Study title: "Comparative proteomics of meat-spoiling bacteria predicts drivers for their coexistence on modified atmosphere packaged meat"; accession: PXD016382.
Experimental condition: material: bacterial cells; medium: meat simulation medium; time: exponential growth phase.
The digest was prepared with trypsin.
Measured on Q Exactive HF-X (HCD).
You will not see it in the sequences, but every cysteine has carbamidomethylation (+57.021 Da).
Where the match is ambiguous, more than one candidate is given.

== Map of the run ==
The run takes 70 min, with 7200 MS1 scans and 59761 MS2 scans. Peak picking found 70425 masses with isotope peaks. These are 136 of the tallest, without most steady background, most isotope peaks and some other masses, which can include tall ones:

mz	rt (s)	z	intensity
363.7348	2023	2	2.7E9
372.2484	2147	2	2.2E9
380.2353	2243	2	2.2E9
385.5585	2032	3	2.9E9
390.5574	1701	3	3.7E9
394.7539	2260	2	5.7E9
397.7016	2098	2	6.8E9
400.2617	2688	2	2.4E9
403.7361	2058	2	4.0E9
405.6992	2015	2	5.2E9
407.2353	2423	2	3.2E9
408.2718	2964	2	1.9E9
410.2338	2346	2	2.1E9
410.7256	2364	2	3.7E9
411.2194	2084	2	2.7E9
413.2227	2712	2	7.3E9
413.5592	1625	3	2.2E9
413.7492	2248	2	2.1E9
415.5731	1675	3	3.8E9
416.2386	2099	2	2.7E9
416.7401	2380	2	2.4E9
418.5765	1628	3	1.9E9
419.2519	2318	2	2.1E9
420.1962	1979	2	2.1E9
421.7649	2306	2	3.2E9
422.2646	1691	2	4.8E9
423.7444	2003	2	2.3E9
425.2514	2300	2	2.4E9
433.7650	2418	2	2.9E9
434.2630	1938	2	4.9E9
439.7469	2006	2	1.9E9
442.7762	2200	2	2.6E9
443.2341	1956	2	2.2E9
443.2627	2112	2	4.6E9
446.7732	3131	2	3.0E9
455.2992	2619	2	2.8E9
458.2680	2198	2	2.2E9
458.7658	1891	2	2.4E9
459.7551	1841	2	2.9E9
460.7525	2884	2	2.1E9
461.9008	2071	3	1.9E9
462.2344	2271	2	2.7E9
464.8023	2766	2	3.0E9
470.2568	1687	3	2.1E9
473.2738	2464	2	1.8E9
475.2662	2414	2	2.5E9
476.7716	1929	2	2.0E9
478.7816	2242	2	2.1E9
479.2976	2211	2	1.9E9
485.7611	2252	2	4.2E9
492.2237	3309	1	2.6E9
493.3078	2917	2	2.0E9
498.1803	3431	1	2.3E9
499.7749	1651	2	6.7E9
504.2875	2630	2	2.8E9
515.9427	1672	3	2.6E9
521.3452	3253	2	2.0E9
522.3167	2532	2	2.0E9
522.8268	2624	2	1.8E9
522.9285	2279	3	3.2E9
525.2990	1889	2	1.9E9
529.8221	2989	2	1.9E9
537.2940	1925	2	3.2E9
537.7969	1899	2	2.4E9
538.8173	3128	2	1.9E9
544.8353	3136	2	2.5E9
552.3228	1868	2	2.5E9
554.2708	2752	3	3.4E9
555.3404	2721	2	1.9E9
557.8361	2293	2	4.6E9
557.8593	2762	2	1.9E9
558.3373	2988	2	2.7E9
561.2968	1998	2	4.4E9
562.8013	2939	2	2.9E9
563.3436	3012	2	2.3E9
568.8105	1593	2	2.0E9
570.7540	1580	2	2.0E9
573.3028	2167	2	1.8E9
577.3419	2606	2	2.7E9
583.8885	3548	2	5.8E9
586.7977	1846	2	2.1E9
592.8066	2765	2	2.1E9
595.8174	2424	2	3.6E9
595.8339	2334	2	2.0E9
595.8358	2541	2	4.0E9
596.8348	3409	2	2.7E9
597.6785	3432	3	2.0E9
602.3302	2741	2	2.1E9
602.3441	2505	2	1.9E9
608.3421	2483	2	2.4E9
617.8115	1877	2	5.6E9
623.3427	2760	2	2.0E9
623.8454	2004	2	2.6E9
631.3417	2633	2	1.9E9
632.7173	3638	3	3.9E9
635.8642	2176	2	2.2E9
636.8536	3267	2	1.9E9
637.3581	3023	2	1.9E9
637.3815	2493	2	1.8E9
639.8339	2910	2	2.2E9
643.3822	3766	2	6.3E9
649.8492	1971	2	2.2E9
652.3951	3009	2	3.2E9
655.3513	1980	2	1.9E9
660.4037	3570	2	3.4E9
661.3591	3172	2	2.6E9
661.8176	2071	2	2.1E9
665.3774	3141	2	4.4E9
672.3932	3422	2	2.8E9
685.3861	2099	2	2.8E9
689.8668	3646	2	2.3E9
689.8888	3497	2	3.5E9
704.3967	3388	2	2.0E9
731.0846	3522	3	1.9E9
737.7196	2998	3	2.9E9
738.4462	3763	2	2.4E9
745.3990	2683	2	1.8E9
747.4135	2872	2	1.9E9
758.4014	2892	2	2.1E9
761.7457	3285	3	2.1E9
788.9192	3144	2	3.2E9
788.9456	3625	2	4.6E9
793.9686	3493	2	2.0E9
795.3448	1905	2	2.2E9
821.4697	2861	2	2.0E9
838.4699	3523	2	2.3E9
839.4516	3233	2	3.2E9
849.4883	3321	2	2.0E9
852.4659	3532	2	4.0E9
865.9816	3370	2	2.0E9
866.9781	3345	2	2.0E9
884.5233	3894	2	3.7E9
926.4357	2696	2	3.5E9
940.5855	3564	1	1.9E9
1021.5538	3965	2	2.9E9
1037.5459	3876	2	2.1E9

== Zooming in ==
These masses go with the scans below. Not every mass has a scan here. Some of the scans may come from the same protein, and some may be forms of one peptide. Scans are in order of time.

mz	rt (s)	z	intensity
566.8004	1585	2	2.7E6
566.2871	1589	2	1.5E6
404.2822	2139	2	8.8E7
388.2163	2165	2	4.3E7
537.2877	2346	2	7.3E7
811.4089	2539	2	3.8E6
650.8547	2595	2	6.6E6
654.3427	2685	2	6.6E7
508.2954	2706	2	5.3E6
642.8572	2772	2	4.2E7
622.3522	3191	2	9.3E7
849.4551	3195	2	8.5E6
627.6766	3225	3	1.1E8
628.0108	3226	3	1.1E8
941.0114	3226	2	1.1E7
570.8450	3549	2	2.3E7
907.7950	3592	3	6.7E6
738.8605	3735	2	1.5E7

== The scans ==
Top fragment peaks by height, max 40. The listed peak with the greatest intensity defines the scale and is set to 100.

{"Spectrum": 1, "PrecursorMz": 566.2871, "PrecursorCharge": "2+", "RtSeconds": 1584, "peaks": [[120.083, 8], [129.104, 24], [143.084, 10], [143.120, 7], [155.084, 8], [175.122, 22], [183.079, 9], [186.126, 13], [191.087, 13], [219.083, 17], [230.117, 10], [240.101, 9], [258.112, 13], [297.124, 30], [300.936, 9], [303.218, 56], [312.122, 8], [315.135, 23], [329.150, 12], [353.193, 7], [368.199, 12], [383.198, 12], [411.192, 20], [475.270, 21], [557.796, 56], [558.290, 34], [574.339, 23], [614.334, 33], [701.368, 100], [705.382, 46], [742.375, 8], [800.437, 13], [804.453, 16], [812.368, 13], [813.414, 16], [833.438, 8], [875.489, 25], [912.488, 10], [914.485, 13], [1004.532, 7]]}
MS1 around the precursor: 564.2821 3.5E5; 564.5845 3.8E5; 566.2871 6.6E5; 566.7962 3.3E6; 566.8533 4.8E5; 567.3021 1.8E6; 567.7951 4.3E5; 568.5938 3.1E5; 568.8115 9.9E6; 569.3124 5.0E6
Matches:
  [Gln->pyro-Glu]-QEAVM[Oxidation]VGDKR [0.98]
From: Lipid II isoglutaminyl synthase (glutamine-hydrolyzing) subunit MurT (murT, A0A1D2LSK5)
Annotated peaks: 175.122 is y(1), 303.218 is y(2), 312.122 is b(3), 383.198 is a(4), 411.192 is b(4), 475.270 is y(4), 574.339 is y(5)

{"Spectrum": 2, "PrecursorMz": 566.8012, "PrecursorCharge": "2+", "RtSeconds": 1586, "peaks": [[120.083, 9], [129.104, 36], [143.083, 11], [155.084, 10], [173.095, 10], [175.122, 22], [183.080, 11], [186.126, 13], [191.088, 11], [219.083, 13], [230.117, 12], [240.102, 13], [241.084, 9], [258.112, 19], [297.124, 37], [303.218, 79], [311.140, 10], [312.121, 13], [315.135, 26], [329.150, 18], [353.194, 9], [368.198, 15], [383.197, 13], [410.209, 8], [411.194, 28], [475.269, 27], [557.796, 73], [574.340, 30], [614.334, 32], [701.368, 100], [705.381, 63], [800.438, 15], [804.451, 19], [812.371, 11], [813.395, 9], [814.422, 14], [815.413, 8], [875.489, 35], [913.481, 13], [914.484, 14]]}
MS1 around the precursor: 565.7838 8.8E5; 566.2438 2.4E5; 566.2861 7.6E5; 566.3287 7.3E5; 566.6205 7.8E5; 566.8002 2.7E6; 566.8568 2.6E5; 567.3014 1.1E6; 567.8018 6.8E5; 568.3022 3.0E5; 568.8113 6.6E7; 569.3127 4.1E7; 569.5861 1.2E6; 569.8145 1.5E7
Relative to scan 1, this peptide measures about 1.03 Da heavier. Recurring here: that scan's y(1), y(2), y(4) and y(5).
Matches:
  QEAVMVGDKR [0.99]
From: Lipid II isoglutaminyl synthase (glutamine-hydrolyzing) subunit MurT (murT, A0A1D2LSK5)
Annotated peaks: 175.122 is y(1), 230.117 is a(2), 240.102 is b(2)-H2O, 241.084 is b(2)-NH3, 258.112 is b(2), 303.218 is y(2), 311.140 is b(3)-H2O, 312.121 is b(3)-NH3, 329.150 is b(3), 353.194 is y(6)++, 410.209 is b(4)-H2O, 411.194 is b(4)-NH3, 475.269 is y(4), 557.796 is p-H2O++, 574.340 is y(5), 705.381 is y(6), 804.451 is y(7), 812.371 is b(8)-H2O, 875.489 is y(8)

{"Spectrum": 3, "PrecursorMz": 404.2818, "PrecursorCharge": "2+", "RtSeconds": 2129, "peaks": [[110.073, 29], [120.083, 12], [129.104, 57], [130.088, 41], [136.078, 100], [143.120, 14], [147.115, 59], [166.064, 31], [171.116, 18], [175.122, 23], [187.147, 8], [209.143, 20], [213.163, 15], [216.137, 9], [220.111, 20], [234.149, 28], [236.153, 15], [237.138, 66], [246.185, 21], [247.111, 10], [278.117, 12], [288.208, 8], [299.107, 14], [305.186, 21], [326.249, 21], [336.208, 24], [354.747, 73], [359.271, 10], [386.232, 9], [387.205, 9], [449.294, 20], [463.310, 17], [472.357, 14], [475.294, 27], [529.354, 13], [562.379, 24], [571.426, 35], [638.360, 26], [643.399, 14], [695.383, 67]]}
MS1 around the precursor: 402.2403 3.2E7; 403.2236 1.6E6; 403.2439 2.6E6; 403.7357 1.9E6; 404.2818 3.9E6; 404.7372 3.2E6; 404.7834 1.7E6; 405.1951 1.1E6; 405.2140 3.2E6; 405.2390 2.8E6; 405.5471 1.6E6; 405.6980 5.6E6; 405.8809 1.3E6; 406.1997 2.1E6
Matches:
  VHVILVK [0.99]
From: Lipid II isoglutaminyl synthase (glutamine-hydrolyzing) subunit MurT (murT, A0A1D2LSK5)
Annotated peaks: 110.073 is immonium H, 129.104 is y(1)-H2O, 130.088 is y(1)-NH3, 147.115 is y(1), 209.143 is a(2), 213.163 is int(VI), 237.138 is b(2), 246.185 is y(2), 326.249 is int(VIL), 336.208 is b(3), 354.747 is y(6)++, 359.271 is y(3), 449.294 is b(4), 463.310 is int(HVIL), 472.357 is y(4), 562.379 is b(5), 571.426 is y(5)
Probably co-isolated: LGYGLASK (2+, m/z 404.74): 171.116 is b(2), 234.149 is y(2), 305.186 is y(3), 475.294 is y(5), 638.360 is y(6), 695.383 is y(7)

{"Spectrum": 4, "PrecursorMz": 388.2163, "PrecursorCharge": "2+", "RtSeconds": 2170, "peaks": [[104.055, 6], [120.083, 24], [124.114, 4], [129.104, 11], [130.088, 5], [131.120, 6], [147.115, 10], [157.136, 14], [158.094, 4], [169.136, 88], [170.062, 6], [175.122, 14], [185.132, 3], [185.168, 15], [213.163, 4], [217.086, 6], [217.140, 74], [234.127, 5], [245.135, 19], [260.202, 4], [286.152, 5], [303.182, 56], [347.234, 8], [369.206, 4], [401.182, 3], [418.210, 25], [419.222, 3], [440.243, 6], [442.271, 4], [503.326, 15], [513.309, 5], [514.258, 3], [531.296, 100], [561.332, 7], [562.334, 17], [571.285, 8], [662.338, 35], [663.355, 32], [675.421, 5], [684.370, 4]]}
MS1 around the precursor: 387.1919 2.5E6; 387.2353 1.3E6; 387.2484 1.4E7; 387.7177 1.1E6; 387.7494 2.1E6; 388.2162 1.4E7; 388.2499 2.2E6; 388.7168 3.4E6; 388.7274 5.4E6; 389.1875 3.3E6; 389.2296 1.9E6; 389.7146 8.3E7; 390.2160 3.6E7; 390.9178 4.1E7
Matches:
  LMLDGAR [0.99]
From: Lipid II isoglutaminyl synthase (glutamine-hydrolyzing) subunit MurT (murT, A0A1D2LSK5)
Annotated peaks: 104.055 is immonium M, 158.094 is y(1)-NH3, 175.122 is y(1), 217.140 is a(2), 245.135 is b(2), 286.152 is y(3)-NH3, 303.182 is y(3), 401.182 is y(4)-NH3, 418.210 is y(4), 531.296 is y(5), 662.338 is y(6)

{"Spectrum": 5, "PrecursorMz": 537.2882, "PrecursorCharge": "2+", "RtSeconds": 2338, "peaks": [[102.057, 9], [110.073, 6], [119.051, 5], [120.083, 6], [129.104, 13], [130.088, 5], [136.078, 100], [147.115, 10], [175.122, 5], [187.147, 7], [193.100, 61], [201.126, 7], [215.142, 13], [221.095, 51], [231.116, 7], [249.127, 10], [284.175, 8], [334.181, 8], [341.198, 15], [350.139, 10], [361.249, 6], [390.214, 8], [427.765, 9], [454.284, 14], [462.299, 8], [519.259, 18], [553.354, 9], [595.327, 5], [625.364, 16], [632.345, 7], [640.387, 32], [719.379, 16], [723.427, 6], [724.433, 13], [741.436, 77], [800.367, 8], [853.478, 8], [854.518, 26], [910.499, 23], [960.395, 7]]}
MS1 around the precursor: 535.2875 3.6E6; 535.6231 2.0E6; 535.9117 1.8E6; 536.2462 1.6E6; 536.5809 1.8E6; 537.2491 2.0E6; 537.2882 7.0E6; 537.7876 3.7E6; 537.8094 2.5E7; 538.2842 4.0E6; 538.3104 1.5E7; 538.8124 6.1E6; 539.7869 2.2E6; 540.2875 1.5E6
Matches:
  YGEVYTTLK [0.99]
From: Lipid II isoglutaminyl synthase (glutamine-hydrolyzing) subunit MurT (murT, A0A1D2LSK5)
Annotated peaks: 102.057 is immonium E, 129.104 is y(1)-H2O, 130.088 is y(1)-NH3, 136.078 is immonium Y, 147.115 is y(1), 187.147 is int(TL-CO), 193.100 is a(2), 215.142 is int(TL), 221.095 is b(2), 350.139 is b(3), 361.249 is y(3), 462.299 is y(4), 625.364 is y(5), 724.433 is y(6), 853.478 is y(7), 910.499 is y(8)

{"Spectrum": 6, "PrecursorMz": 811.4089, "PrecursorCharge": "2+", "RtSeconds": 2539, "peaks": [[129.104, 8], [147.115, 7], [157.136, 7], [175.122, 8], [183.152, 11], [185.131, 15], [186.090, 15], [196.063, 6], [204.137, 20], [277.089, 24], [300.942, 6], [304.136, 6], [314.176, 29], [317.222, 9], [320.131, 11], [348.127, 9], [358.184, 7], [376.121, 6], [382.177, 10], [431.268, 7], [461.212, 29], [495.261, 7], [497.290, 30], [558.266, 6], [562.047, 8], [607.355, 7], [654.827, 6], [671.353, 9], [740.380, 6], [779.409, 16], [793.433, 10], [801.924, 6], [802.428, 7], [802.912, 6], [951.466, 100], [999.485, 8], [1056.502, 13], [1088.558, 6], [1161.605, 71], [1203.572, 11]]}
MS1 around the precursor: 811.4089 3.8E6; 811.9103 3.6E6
Matches:
  LAEM[Oxidation]PIPSYSVGGER [0.90]
From: Lipid II isoglutaminyl synthase (glutamine-hydrolyzing) subunit MurT (murT, A0A1D2LSK5)
Annotated peaks: 157.136 is a(2), 175.122 is y(1), 185.131 is b(2), 277.089 is int(EM[Oxidation]), 314.176 is b(3), 348.127 is int(AEM[Oxidation]), 358.184 is int(M[Oxidation]PI), 461.212 is b(4), 558.266 is b(5), 607.355 is b(6)-CH4SO, 654.827 is y(12)++, 671.353 is b(6), 779.409 is p-CH4SO++, 951.466 is y(9), 1161.605 is y(11)

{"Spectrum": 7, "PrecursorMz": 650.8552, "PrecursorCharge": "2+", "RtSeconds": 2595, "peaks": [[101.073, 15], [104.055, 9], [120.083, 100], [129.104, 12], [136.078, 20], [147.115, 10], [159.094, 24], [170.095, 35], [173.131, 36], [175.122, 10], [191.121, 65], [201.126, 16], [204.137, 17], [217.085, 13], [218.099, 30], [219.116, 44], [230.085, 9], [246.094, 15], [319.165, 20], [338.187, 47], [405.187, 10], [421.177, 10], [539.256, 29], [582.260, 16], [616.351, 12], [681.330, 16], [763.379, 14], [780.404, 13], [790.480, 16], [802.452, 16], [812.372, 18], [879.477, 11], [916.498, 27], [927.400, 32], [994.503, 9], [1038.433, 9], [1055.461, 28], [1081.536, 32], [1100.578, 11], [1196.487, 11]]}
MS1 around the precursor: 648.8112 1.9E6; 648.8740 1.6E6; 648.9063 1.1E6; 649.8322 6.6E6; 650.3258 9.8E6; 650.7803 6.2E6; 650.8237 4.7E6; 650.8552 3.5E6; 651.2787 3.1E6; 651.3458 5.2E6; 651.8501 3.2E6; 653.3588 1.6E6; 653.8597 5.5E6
Matches:
  TVYM[Oxidation]TVQTLTK [0.90]
From: Lipid II isoglutaminyl synthase (glutamine-hydrolyzing) subunit MurT (murT, A0A1D2LSK5)
Annotated peaks: 104.055 is immonium M, 136.078 is immonium Y, 147.115 is y(1), 173.131 is a(2), 201.126 is b(2), 790.480 is y(7), 1100.578 is y(9)

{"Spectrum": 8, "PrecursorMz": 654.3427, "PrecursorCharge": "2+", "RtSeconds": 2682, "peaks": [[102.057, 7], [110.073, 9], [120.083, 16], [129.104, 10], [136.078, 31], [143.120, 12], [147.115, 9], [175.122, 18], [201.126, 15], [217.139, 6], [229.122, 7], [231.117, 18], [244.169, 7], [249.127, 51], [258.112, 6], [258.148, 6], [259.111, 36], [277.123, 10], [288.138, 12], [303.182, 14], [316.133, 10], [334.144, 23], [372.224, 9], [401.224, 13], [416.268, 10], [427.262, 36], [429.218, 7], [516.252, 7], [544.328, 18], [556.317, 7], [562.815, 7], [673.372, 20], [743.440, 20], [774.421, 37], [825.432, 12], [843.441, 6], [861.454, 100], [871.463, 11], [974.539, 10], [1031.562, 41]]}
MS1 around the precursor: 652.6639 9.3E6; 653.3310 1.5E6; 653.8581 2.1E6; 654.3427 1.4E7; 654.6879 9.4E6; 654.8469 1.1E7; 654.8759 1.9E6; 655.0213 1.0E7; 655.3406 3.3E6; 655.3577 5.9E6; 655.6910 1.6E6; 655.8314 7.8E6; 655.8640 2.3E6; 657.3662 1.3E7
Matches:
  EFGLSTEQLQR [0.99]
From: Lipid II isoglutaminyl synthase (glutamine-hydrolyzing) subunit MurT (murT, A0A1D2LSK5)
Annotated peaks: 102.057 is a(1), 120.083 is immonium F, 175.122 is y(1), 201.126 is int(LS), 249.127 is a(2), 258.112 is int(EQ), 258.148 is int(GLS), 259.111 is b(2)-H2O, 277.123 is b(2), 303.182 is y(2), 316.133 is b(3)-H2O, 334.144 is b(3), 416.268 is y(3), 429.218 is b(4)-H2O, 516.252 is b(5)-H2O, 544.328 is y(4), 673.372 is y(5), 774.421 is y(6), 843.441 is y(7)-H2O, 861.454 is y(7), 974.539 is y(8), 1031.562 is y(9)

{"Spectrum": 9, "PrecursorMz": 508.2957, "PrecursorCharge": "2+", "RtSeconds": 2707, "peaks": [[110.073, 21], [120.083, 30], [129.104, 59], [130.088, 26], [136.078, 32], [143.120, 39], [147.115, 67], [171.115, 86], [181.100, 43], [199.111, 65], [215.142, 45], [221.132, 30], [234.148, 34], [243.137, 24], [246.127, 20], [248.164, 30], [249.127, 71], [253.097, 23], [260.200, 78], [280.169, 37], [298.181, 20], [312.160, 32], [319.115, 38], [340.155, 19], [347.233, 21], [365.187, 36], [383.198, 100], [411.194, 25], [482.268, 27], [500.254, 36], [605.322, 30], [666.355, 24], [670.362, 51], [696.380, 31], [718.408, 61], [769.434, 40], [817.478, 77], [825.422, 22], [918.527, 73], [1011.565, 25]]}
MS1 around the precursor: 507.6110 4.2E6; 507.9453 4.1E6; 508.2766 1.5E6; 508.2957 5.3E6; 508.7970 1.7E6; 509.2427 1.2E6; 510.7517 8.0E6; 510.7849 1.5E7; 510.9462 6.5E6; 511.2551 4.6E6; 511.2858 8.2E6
Matches:
  PTVLEEISK [0.99]
From: Lipid II isoglutaminyl synthase (glutamine-hydrolyzing) subunit MurT (murT, A0A1D2LSK5)
Annotated peaks: 129.104 is y(1)-H2O, 130.088 is y(1)-NH3, 147.115 is y(1), 171.115 is a(2), 181.100 is b(2)-H2O, 199.111 is b(2), 234.148 is y(2), 280.169 is b(3)-H2O, 298.181 is b(3), 347.233 is y(3), 605.322 is y(5), 718.408 is y(6), 817.478 is y(7), 918.527 is y(8)

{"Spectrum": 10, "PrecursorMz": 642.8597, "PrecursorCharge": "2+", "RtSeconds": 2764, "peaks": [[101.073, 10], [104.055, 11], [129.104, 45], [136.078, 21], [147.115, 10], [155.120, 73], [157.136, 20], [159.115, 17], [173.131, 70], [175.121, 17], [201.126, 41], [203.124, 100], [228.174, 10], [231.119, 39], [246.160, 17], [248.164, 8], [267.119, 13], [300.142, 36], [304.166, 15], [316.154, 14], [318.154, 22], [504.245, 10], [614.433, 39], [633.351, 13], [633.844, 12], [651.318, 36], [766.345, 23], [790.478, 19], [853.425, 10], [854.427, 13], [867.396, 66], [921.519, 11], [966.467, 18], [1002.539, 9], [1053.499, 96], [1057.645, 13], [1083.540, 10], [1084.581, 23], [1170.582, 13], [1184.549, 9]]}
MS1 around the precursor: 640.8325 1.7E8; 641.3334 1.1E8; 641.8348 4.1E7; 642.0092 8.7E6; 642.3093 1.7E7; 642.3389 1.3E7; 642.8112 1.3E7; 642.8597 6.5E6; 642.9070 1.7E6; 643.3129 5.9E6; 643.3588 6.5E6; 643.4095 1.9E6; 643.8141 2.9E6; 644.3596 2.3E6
Compared with scan 7, this peptide measures about 15.99 Da lighter. The peaks in common include scan 7's b(2), y(1) and y(7). Moved by the same mass: scan 7's y(9) to 1084.581.
Matches:
  TVYMTVQTLTK [0.99]
From: Lipid II isoglutaminyl synthase (glutamine-hydrolyzing) subunit MurT (murT, A0A1D2LSK5)
Annotated peaks: 101.073 is immonium Q, 104.055 is immonium M, 129.104 is y(1)-H2O, 136.078 is immonium Y, 147.115 is y(1), 173.131 is a(2), 201.126 is b(2), 248.164 is y(2), 633.844 is p-H2O++, 790.478 is y(7), 921.519 is y(8), 1084.581 is y(9)
Probably co-isolated: VMSVTDFAEER (2+, m/z 642.31): 175.121 is y(1), 231.119 is b(2), 304.166 is y(2), 318.154 is b(3), 504.245 is y(4), 651.318 is y(5), 766.345 is y(6), 867.396 is y(7), 966.467 is y(8), 1053.499 is y(9)

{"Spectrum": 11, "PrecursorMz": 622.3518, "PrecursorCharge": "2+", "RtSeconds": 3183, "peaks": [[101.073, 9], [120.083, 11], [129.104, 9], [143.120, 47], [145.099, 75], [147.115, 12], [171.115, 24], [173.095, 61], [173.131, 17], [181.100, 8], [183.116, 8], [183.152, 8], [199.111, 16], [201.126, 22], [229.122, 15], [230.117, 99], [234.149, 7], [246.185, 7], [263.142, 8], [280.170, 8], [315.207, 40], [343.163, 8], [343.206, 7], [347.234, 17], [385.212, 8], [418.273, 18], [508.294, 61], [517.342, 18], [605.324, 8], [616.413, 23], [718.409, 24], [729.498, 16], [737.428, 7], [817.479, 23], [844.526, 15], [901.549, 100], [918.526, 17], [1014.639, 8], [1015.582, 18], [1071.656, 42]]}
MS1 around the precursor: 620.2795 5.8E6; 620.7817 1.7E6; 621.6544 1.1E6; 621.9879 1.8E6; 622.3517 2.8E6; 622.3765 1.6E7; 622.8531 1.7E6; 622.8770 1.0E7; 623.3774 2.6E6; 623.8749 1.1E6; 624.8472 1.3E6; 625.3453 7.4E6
Relative to scan 9, this peptide measures about 228.11 Da heavier. Shared peaks include that scan's y(1), y(2), y(3), y(5), y(6), y(7) and y(8).
Matches:
  LDPTVLEEISK [0.99]
From: Lipid II isoglutaminyl synthase (glutamine-hydrolyzing) subunit MurT (murT, A0A1D2LSK5)
Annotated peaks: 129.104 is y(1)-H2O, 147.115 is y(1), 201.126 is a(2), 229.122 is b(2), 234.149 is y(2), 347.234 is y(3), 508.294 is y(9)++, 605.324 is y(5), 718.409 is y(6), 817.479 is y(7), 918.526 is y(8), 1015.582 is y(9)
Probably co-isolated: TAGIGDIVVATVK (2+, m/z 622.38): 173.095 is b(2), 230.117 is b(3), 246.185 is y(2), 418.273 is y(4), 517.342 is y(5), 616.413 is y(6), 729.498 is y(7), 844.526 is y(8), 901.549 is y(9), 1014.639 is y(10), 1071.656 is y(11)

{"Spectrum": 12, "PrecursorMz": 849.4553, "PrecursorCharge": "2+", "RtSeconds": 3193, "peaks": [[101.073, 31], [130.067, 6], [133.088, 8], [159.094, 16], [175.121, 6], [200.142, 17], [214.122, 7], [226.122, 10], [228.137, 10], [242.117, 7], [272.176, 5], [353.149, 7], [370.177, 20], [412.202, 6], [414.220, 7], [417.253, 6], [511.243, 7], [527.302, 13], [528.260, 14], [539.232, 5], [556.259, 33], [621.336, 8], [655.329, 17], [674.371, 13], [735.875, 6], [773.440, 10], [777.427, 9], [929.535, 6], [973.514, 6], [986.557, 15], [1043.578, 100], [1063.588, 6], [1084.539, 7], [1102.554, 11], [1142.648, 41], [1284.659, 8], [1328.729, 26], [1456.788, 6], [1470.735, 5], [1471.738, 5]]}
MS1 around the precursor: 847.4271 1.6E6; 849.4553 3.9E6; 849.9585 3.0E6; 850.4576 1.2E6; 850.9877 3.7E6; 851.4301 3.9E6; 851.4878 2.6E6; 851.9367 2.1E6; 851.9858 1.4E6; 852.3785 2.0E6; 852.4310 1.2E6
Matches:
  SPQWRGGGVVFGPTPR [0.90]
From: Large ribosomal subunit protein uL4 (rplD, A0A2R7ZTU5, Carnobacterium divergens)
Annotated peaks: 101.073 is immonium Q, 159.094 is immonium W, 175.121 is y(1), 214.122 is int(GGV), 272.176 is y(2), 412.202 is int(PQW), 527.302 is y(5), 674.371 is y(6), 773.440 is y(7), 929.535 is y(9), 986.557 is y(10), 1043.578 is y(11)

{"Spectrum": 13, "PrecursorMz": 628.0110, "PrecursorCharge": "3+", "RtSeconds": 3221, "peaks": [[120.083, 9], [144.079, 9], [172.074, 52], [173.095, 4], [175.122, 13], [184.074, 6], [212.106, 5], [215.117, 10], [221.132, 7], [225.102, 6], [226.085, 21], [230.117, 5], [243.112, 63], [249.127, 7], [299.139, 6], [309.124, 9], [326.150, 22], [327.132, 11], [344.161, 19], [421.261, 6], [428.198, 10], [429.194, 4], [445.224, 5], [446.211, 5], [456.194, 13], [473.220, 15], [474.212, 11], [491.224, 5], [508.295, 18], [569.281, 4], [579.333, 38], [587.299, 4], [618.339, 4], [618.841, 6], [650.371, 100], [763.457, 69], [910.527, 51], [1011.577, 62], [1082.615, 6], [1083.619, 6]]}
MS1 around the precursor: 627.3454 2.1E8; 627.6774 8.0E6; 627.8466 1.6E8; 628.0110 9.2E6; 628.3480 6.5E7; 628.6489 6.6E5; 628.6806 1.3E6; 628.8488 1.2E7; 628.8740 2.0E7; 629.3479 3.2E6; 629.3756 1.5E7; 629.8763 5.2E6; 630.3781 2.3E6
Matches: unassigned

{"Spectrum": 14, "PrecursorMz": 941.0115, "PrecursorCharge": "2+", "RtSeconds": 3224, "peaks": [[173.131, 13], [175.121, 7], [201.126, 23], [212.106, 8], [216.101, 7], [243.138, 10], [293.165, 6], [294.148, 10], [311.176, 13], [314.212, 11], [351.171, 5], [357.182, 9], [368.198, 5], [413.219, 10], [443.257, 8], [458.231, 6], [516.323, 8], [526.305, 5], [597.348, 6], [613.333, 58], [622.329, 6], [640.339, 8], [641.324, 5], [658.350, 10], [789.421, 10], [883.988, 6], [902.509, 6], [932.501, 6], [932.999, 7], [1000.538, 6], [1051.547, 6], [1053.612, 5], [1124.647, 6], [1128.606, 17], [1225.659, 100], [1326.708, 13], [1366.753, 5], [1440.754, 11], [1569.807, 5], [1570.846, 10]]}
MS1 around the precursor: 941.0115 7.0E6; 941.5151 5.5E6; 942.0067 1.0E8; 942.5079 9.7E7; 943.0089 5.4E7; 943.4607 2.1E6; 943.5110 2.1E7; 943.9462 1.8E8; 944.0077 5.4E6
Matches:
  NPVGFNQAIETIALHEK [0.99]
From: Lipid II isoglutaminyl synthase (glutamine-hydrolyzing) subunit MurT (murT, A0A1D2LSK5)
Annotated peaks: 212.106 is b(2), 293.165 is b(3)-H2O, 294.148 is b(3)-NH3, 311.176 is b(3), 351.171 is b(4)-NH3, 368.198 is b(4), 413.219 is y(3), 526.305 is y(4), 597.348 is y(5), 883.988 is y(16)++, 932.501 is p-NH3++, 932.999 is p-NH3++ 13C, 1053.612 is y(9), 1124.647 is y(10), 1366.753 is y(12), 1570.846 is y(14)
Probably co-isolated: TVLENTPPELSADIIDR (2+, m/z 942.01): 175.121 is y(1), 201.126 is b(2), 314.212 is b(3), 443.257 is b(4), 516.323 is y(4), 658.350 is b(6), 789.421 is y(7), 902.509 is y(8), 1128.606 is y(10), 1225.659 is y(11), 1326.708 is y(12), 1440.754 is y(13), 1569.807 is y(14)

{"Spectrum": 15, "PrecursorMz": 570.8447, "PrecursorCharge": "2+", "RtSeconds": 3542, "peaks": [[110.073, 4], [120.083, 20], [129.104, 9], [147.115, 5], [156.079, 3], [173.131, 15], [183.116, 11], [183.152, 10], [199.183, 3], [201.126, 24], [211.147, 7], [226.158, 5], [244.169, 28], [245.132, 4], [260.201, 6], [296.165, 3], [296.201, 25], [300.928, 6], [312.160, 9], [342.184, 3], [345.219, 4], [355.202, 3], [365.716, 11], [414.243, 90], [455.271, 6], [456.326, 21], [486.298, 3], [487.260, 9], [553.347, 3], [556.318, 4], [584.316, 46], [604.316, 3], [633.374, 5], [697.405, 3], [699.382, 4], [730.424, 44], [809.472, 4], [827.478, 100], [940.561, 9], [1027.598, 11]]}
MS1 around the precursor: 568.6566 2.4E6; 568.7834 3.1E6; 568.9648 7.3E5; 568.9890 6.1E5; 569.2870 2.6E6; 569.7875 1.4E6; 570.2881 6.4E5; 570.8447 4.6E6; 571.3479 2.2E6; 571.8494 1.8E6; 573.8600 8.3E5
Matches:
  LSLPPFLEPK [0.99]
From: Hydroquinone-specific extradiol dioxygenase (mhqA, A0A2X0RZK8)
Annotated peaks: 120.083 is immonium F, 129.104 is y(1)-H2O, 147.115 is y(1), 173.131 is a(2), 183.116 is b(2)-H2O, 183.152 is int(LP-CO), 201.126 is b(2), 211.147 is int(LP), 226.158 is y(2)-H2O, 244.169 is y(2), 245.132 is int(PF), 296.201 is b(3)-H2O, 342.184 is int(PPF), 355.202 is y(3)-H2O, 365.716 is y(6)++, 414.243 is y(7)++, 455.271 is int(LPPF), 486.298 is y(4), 487.260 is int(PFLE), 584.316 is int(PPFLE), 633.374 is y(5), 730.424 is y(6), 809.472 is y(7)-H2O, 827.478 is y(7), 940.561 is y(8), 1027.598 is y(9)

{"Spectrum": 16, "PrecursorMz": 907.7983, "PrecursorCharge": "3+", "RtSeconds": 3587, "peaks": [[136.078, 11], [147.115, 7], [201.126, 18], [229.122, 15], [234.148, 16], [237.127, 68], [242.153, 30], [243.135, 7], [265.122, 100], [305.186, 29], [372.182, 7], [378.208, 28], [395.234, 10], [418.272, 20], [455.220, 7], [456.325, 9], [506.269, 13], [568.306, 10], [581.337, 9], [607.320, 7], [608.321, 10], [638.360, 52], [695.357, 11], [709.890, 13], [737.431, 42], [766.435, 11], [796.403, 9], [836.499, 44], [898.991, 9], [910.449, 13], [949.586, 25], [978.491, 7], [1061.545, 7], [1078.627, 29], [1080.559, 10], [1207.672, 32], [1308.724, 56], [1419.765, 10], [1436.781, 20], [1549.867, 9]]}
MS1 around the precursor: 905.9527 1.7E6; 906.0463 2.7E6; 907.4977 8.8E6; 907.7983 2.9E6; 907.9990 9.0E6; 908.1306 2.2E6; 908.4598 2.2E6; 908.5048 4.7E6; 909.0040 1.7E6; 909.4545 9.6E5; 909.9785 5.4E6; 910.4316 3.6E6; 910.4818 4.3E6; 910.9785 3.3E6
Matches:
  EVLEEWINHIQSYGLNTSGYVNR [0.90]
From: Hydroquinone-specific extradiol dioxygenase (mhqA, A0A2X0RZK8)
Annotated peaks: 136.078 is immonium Y, 201.126 is a(2), 229.122 is b(2), 608.321 is y(5), 695.357 is y(6), 796.403 is y(7), 910.449 is y(8), 1061.545 is y(18)++, 1080.559 is y(10)
Probably co-isolated: TYLQTEEIVVGYIASK (2+, m/z 907.50): 147.115 is y(1), 234.148 is y(2), 265.122 is b(2), 305.186 is y(3), 378.208 is b(3), 418.272 is y(4), 506.269 is b(4), 581.337 is y(5), 607.320 is b(5), 638.360 is y(6), 737.431 is y(7), 836.499 is y(8), 949.586 is y(9), 978.491 is b(8), 1078.627 is y(10), 1207.672 is y(11), 1308.724 is y(12), 1436.781 is y(13), 1549.867 is y(14)

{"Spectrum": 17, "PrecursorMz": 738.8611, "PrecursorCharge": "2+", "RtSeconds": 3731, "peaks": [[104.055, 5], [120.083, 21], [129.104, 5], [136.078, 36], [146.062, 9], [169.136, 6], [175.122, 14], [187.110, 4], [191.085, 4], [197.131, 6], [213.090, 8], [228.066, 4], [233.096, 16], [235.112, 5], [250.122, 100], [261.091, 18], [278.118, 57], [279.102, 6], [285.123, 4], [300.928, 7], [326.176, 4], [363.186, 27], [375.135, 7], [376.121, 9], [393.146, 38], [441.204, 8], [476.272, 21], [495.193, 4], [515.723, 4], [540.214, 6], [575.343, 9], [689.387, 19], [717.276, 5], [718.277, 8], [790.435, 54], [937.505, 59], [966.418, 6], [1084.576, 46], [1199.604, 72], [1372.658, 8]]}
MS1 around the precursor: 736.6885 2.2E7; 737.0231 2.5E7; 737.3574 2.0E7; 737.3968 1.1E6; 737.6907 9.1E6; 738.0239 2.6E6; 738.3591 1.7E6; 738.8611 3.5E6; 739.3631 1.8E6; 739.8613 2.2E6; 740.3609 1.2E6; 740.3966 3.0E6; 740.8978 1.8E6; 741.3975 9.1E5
Matches:
  NYDFFTNVLGMR [0.99]
From: Hydroquinone-specific extradiol dioxygenase (mhqA, A0A2X0RZK8)
Annotated peaks: 104.055 is immonium M, 120.083 is immonium F, 136.078 is immonium Y, 175.122 is y(1), 250.122 is a(2), 261.091 is b(2)-NH3, 278.118 is b(2), 279.102 is int(YD), 363.186 is y(3), 375.135 is b(3)-H2O, 376.121 is b(3)-NH3, 393.146 is b(3), 476.272 is y(4), 540.214 is b(4), 575.343 is y(5), 689.387 is y(6), 790.435 is y(7), 937.505 is y(8), 1084.576 is y(9), 1199.604 is y(10)

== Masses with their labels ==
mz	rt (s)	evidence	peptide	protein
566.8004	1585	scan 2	QEAVMVGDKR	murT
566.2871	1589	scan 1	[Gln->pyro-Glu]-QEAVM[Oxidation]VGDKR	murT
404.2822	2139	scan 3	VHVILVK	murT
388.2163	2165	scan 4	LMLDGAR	murT
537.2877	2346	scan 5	YGEVYTTLK	murT
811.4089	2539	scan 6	LAEM[Oxidation]PIPSYSVGGER	murT
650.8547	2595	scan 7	TVYM[Oxidation]TVQTLTK	murT
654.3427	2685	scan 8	EFGLSTEQLQR	murT
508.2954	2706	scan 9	PTVLEEISK	murT
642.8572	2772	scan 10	TVYMTVQTLTK	murT
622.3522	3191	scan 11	LDPTVLEEISK	murT
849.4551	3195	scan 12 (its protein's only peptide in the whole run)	SPQWRGGGVVFGPTPR	rplD (rests on one peptide)
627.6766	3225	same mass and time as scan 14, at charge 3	NPVGFNQAIETIALHEK	murT
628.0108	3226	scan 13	unknown	-
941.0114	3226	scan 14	NPVGFNQAIETIALHEK	murT
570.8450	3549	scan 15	LSLPPFLEPK	mhqA
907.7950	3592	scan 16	EVLEEWINHIQSYGLNTSGYVNR	mhqA
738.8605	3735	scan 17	NYDFFTNVLGMR	mhqA

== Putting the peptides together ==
- Scans 1, 2, 3, 4, 5, 6, 7, 8, 9, 10, 11 and 14: 10 peptides of Lipid II isoglutaminyl synthase (glutamine-hydrolyzing) subunit MurT (murT, A0A1D2LSK5). These scans cover residues 14-24, 37-47, 143-158, 285-295, 307-340 and 369-383 of its 448 residues.
- Scans 15, 16 and 17: 3 peptides of Hydroquinone-specific extradiol dioxygenase (mhqA, A0A2X0RZK8). These scans cover residues 20-31, 233-255 and 293-302 of its 325 residues.